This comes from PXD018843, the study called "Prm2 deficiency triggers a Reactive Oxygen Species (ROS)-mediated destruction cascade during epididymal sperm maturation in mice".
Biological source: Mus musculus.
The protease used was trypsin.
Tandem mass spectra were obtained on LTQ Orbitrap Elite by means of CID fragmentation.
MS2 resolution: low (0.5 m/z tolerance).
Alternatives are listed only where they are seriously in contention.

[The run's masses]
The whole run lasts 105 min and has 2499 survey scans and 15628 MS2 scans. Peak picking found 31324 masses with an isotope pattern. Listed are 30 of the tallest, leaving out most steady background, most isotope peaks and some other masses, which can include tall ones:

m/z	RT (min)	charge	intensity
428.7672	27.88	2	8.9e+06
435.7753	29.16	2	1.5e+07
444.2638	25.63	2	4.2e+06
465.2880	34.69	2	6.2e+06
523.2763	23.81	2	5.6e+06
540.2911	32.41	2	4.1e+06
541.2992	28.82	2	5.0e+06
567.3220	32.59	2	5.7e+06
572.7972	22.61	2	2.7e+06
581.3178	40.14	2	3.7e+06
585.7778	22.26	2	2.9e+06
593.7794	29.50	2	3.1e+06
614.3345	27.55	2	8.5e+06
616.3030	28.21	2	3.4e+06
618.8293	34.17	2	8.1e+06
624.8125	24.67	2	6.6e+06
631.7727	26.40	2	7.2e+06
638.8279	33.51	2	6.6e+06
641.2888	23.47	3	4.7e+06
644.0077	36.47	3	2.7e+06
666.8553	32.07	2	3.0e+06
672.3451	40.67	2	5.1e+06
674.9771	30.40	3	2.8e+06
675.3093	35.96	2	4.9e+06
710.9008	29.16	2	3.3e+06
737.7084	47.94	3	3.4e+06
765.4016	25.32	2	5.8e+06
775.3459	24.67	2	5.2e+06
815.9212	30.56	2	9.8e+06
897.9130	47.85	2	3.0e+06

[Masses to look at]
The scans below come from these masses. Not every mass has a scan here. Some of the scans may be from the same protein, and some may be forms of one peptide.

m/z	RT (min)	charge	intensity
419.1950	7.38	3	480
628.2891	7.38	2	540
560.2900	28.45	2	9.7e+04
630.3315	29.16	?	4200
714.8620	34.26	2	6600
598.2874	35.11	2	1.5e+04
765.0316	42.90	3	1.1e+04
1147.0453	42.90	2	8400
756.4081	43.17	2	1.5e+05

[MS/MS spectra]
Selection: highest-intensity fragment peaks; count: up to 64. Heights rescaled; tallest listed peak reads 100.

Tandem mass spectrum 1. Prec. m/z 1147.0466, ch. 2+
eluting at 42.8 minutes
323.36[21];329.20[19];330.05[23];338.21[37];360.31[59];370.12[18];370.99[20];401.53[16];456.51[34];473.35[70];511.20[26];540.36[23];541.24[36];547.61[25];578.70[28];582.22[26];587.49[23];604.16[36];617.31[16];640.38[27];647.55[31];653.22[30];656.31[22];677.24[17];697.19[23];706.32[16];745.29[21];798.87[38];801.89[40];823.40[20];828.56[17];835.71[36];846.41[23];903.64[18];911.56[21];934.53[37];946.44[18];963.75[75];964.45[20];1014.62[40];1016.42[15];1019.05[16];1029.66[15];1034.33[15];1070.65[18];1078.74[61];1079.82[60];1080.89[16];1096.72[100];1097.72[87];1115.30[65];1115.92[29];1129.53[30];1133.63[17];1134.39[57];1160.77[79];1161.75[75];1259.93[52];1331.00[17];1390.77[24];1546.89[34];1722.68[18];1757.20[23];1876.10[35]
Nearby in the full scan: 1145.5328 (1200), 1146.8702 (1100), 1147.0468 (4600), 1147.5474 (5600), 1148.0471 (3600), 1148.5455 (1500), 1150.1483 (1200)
What it could be:
* AEAM[Oxidation]QEASEAVPSGM[Oxidation]LSVLGQR (confidence 0.90)
Assignments:
360.31 y3
473.35 y4
1160.77 y11
1259.93 y12
1331.00 y13
1546.89 y15
1133.63 b11
946.44 b9-17
1016.42 b10-18

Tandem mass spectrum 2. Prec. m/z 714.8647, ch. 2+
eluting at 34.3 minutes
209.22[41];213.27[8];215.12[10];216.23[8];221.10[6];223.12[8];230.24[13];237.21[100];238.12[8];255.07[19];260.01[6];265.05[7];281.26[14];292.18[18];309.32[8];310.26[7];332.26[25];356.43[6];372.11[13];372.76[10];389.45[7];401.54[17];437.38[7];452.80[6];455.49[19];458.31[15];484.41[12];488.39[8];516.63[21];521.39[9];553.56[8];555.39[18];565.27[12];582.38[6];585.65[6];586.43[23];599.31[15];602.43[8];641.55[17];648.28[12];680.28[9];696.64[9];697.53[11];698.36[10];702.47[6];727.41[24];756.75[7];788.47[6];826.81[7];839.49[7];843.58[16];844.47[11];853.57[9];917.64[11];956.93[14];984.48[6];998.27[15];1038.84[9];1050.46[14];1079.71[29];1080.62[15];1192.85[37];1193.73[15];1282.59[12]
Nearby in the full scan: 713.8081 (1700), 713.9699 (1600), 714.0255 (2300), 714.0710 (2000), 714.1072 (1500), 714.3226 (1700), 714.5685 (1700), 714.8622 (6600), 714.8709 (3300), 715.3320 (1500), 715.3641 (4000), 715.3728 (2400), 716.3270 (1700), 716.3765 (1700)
What it could be:
* HVIYQSDYLYK (confidence 0.99)
Assignments:
586.43 y4
788.47 y6
1079.71 y8
1192.85 y9
237.21 b2
641.55 b5
843.58 b7
1282.59 b10
292.18 y2-18
332.26 b3-18
209.22 a2
844.47 b7 isotope
1080.62 y8 isotope
1193.73 y9 isotope

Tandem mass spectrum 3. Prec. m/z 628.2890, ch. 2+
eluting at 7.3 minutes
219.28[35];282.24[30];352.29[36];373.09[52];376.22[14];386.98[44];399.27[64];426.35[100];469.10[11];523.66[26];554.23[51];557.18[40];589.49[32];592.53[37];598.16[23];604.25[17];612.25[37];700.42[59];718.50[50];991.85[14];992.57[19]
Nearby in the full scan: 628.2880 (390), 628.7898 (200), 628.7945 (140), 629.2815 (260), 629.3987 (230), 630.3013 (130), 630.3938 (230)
What it could be:
* TYSSVEYNHR (confidence 0.95)
Assignments:
426.35 y3
589.49 y4
718.50 y5
352.29 b3

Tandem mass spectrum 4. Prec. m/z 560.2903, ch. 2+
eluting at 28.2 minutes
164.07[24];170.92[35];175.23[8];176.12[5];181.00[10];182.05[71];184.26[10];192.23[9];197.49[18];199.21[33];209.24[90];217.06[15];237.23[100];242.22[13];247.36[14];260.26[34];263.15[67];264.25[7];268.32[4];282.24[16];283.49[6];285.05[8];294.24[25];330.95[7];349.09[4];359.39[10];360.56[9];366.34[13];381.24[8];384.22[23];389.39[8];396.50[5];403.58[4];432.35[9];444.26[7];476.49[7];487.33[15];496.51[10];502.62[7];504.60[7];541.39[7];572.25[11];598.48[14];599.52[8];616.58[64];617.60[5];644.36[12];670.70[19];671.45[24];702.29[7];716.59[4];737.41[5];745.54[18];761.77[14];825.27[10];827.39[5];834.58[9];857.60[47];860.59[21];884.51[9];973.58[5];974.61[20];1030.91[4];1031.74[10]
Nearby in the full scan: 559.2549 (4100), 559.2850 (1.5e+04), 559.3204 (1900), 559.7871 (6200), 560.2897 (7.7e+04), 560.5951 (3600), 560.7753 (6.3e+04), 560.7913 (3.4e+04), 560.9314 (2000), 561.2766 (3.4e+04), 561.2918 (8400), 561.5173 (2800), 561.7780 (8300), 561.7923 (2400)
What it could be:
* DM[Oxidation]LQEQVLK (confidence 0.99)
Assignments:
260.26 y2
359.39 y3
487.33 y4
616.58 y5
857.60 y7
263.15 b2
860.59 b7
973.58 b8
242.22 y2-18
598.48 y5-18
617.60 y5 isotope

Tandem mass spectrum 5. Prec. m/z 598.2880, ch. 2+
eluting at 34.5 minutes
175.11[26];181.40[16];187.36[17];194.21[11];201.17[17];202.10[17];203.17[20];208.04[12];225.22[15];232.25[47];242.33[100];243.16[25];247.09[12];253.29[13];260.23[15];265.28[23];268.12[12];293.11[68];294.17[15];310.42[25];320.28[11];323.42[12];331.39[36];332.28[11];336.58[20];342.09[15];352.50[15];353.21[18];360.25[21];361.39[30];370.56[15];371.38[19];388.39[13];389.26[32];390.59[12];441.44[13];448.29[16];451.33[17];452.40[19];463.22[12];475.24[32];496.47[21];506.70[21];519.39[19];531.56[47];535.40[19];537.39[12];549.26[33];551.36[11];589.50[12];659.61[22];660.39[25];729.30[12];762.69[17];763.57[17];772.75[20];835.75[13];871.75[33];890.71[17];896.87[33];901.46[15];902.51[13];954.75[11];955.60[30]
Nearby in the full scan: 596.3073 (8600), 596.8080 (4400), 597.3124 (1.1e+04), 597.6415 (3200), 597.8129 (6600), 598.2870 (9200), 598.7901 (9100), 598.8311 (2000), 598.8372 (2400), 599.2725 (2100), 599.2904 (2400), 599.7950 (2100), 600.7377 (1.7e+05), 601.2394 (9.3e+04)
What it could be:
* LQM[Oxidation]FANNWR (confidence 0.99)
Assignments:
175.11 y1
475.24 y3
660.39 y5
242.33 b2
389.26 b3
225.22 b2-17
371.38 b3-18
361.39 y2 or a3

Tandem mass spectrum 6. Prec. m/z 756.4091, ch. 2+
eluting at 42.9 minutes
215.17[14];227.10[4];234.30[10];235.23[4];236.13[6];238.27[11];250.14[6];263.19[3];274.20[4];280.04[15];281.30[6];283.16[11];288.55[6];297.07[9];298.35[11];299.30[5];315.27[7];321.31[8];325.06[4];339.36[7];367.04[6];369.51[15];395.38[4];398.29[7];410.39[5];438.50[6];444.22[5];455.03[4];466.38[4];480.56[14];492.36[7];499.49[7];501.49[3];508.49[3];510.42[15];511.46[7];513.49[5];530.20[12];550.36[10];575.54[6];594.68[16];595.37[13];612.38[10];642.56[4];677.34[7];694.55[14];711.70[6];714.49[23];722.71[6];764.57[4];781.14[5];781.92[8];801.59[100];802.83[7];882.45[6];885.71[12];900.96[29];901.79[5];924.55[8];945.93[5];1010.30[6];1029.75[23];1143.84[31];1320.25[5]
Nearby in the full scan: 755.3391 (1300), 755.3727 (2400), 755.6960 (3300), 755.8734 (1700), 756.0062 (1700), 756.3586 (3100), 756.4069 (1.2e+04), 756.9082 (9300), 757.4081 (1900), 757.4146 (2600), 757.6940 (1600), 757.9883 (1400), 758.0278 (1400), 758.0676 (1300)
What it could be:
* SPLANEVSPETVLR (confidence 0.99)
Assignments:
288.55 y2
714.49 y6
801.59 y7
900.96 y8
1029.75 y9
1143.84 y10
298.35 b3
612.38 b6
711.70 b7
466.38 b5-17
595.37 b6-17
694.55 b7-17
369.51 b4 or y3-18
901.79 y8 isotope

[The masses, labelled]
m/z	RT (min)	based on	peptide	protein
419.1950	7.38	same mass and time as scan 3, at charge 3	TYSSVEYNHR	Ctsh
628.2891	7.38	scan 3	TYSSVEYNHR	Ctsh
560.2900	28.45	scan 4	DM[Oxidation]LQEQVLK	Irgc
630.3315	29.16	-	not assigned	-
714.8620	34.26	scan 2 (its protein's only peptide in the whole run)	HVIYQSDYLYK	Ly6g5b (rests on one peptide)
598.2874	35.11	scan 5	LQM[Oxidation]FANNWR	Ctsh
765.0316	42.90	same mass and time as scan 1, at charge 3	AEAM[Oxidation]QEASEAVPSGM[Oxidation]LSVLGQR	Mcat
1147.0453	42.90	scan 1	AEAM[Oxidation]QEASEAVPSGM[Oxidation]LSVLGQR	Mcat
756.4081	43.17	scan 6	SPLANEVSPETVLR	Irgc

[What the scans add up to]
- Scans 3 and 5: 2 peptides of Pro-cathepsin H (Ctsh, P49935). These scans cover residues 43-61 of its 333 residues.
- Scans 4 and 6: 2 peptides of Interferon-inducible GTPase 5 (Irgc, Q8C262). These scans cover residues 260-268 and 331-344 of its 412 residues.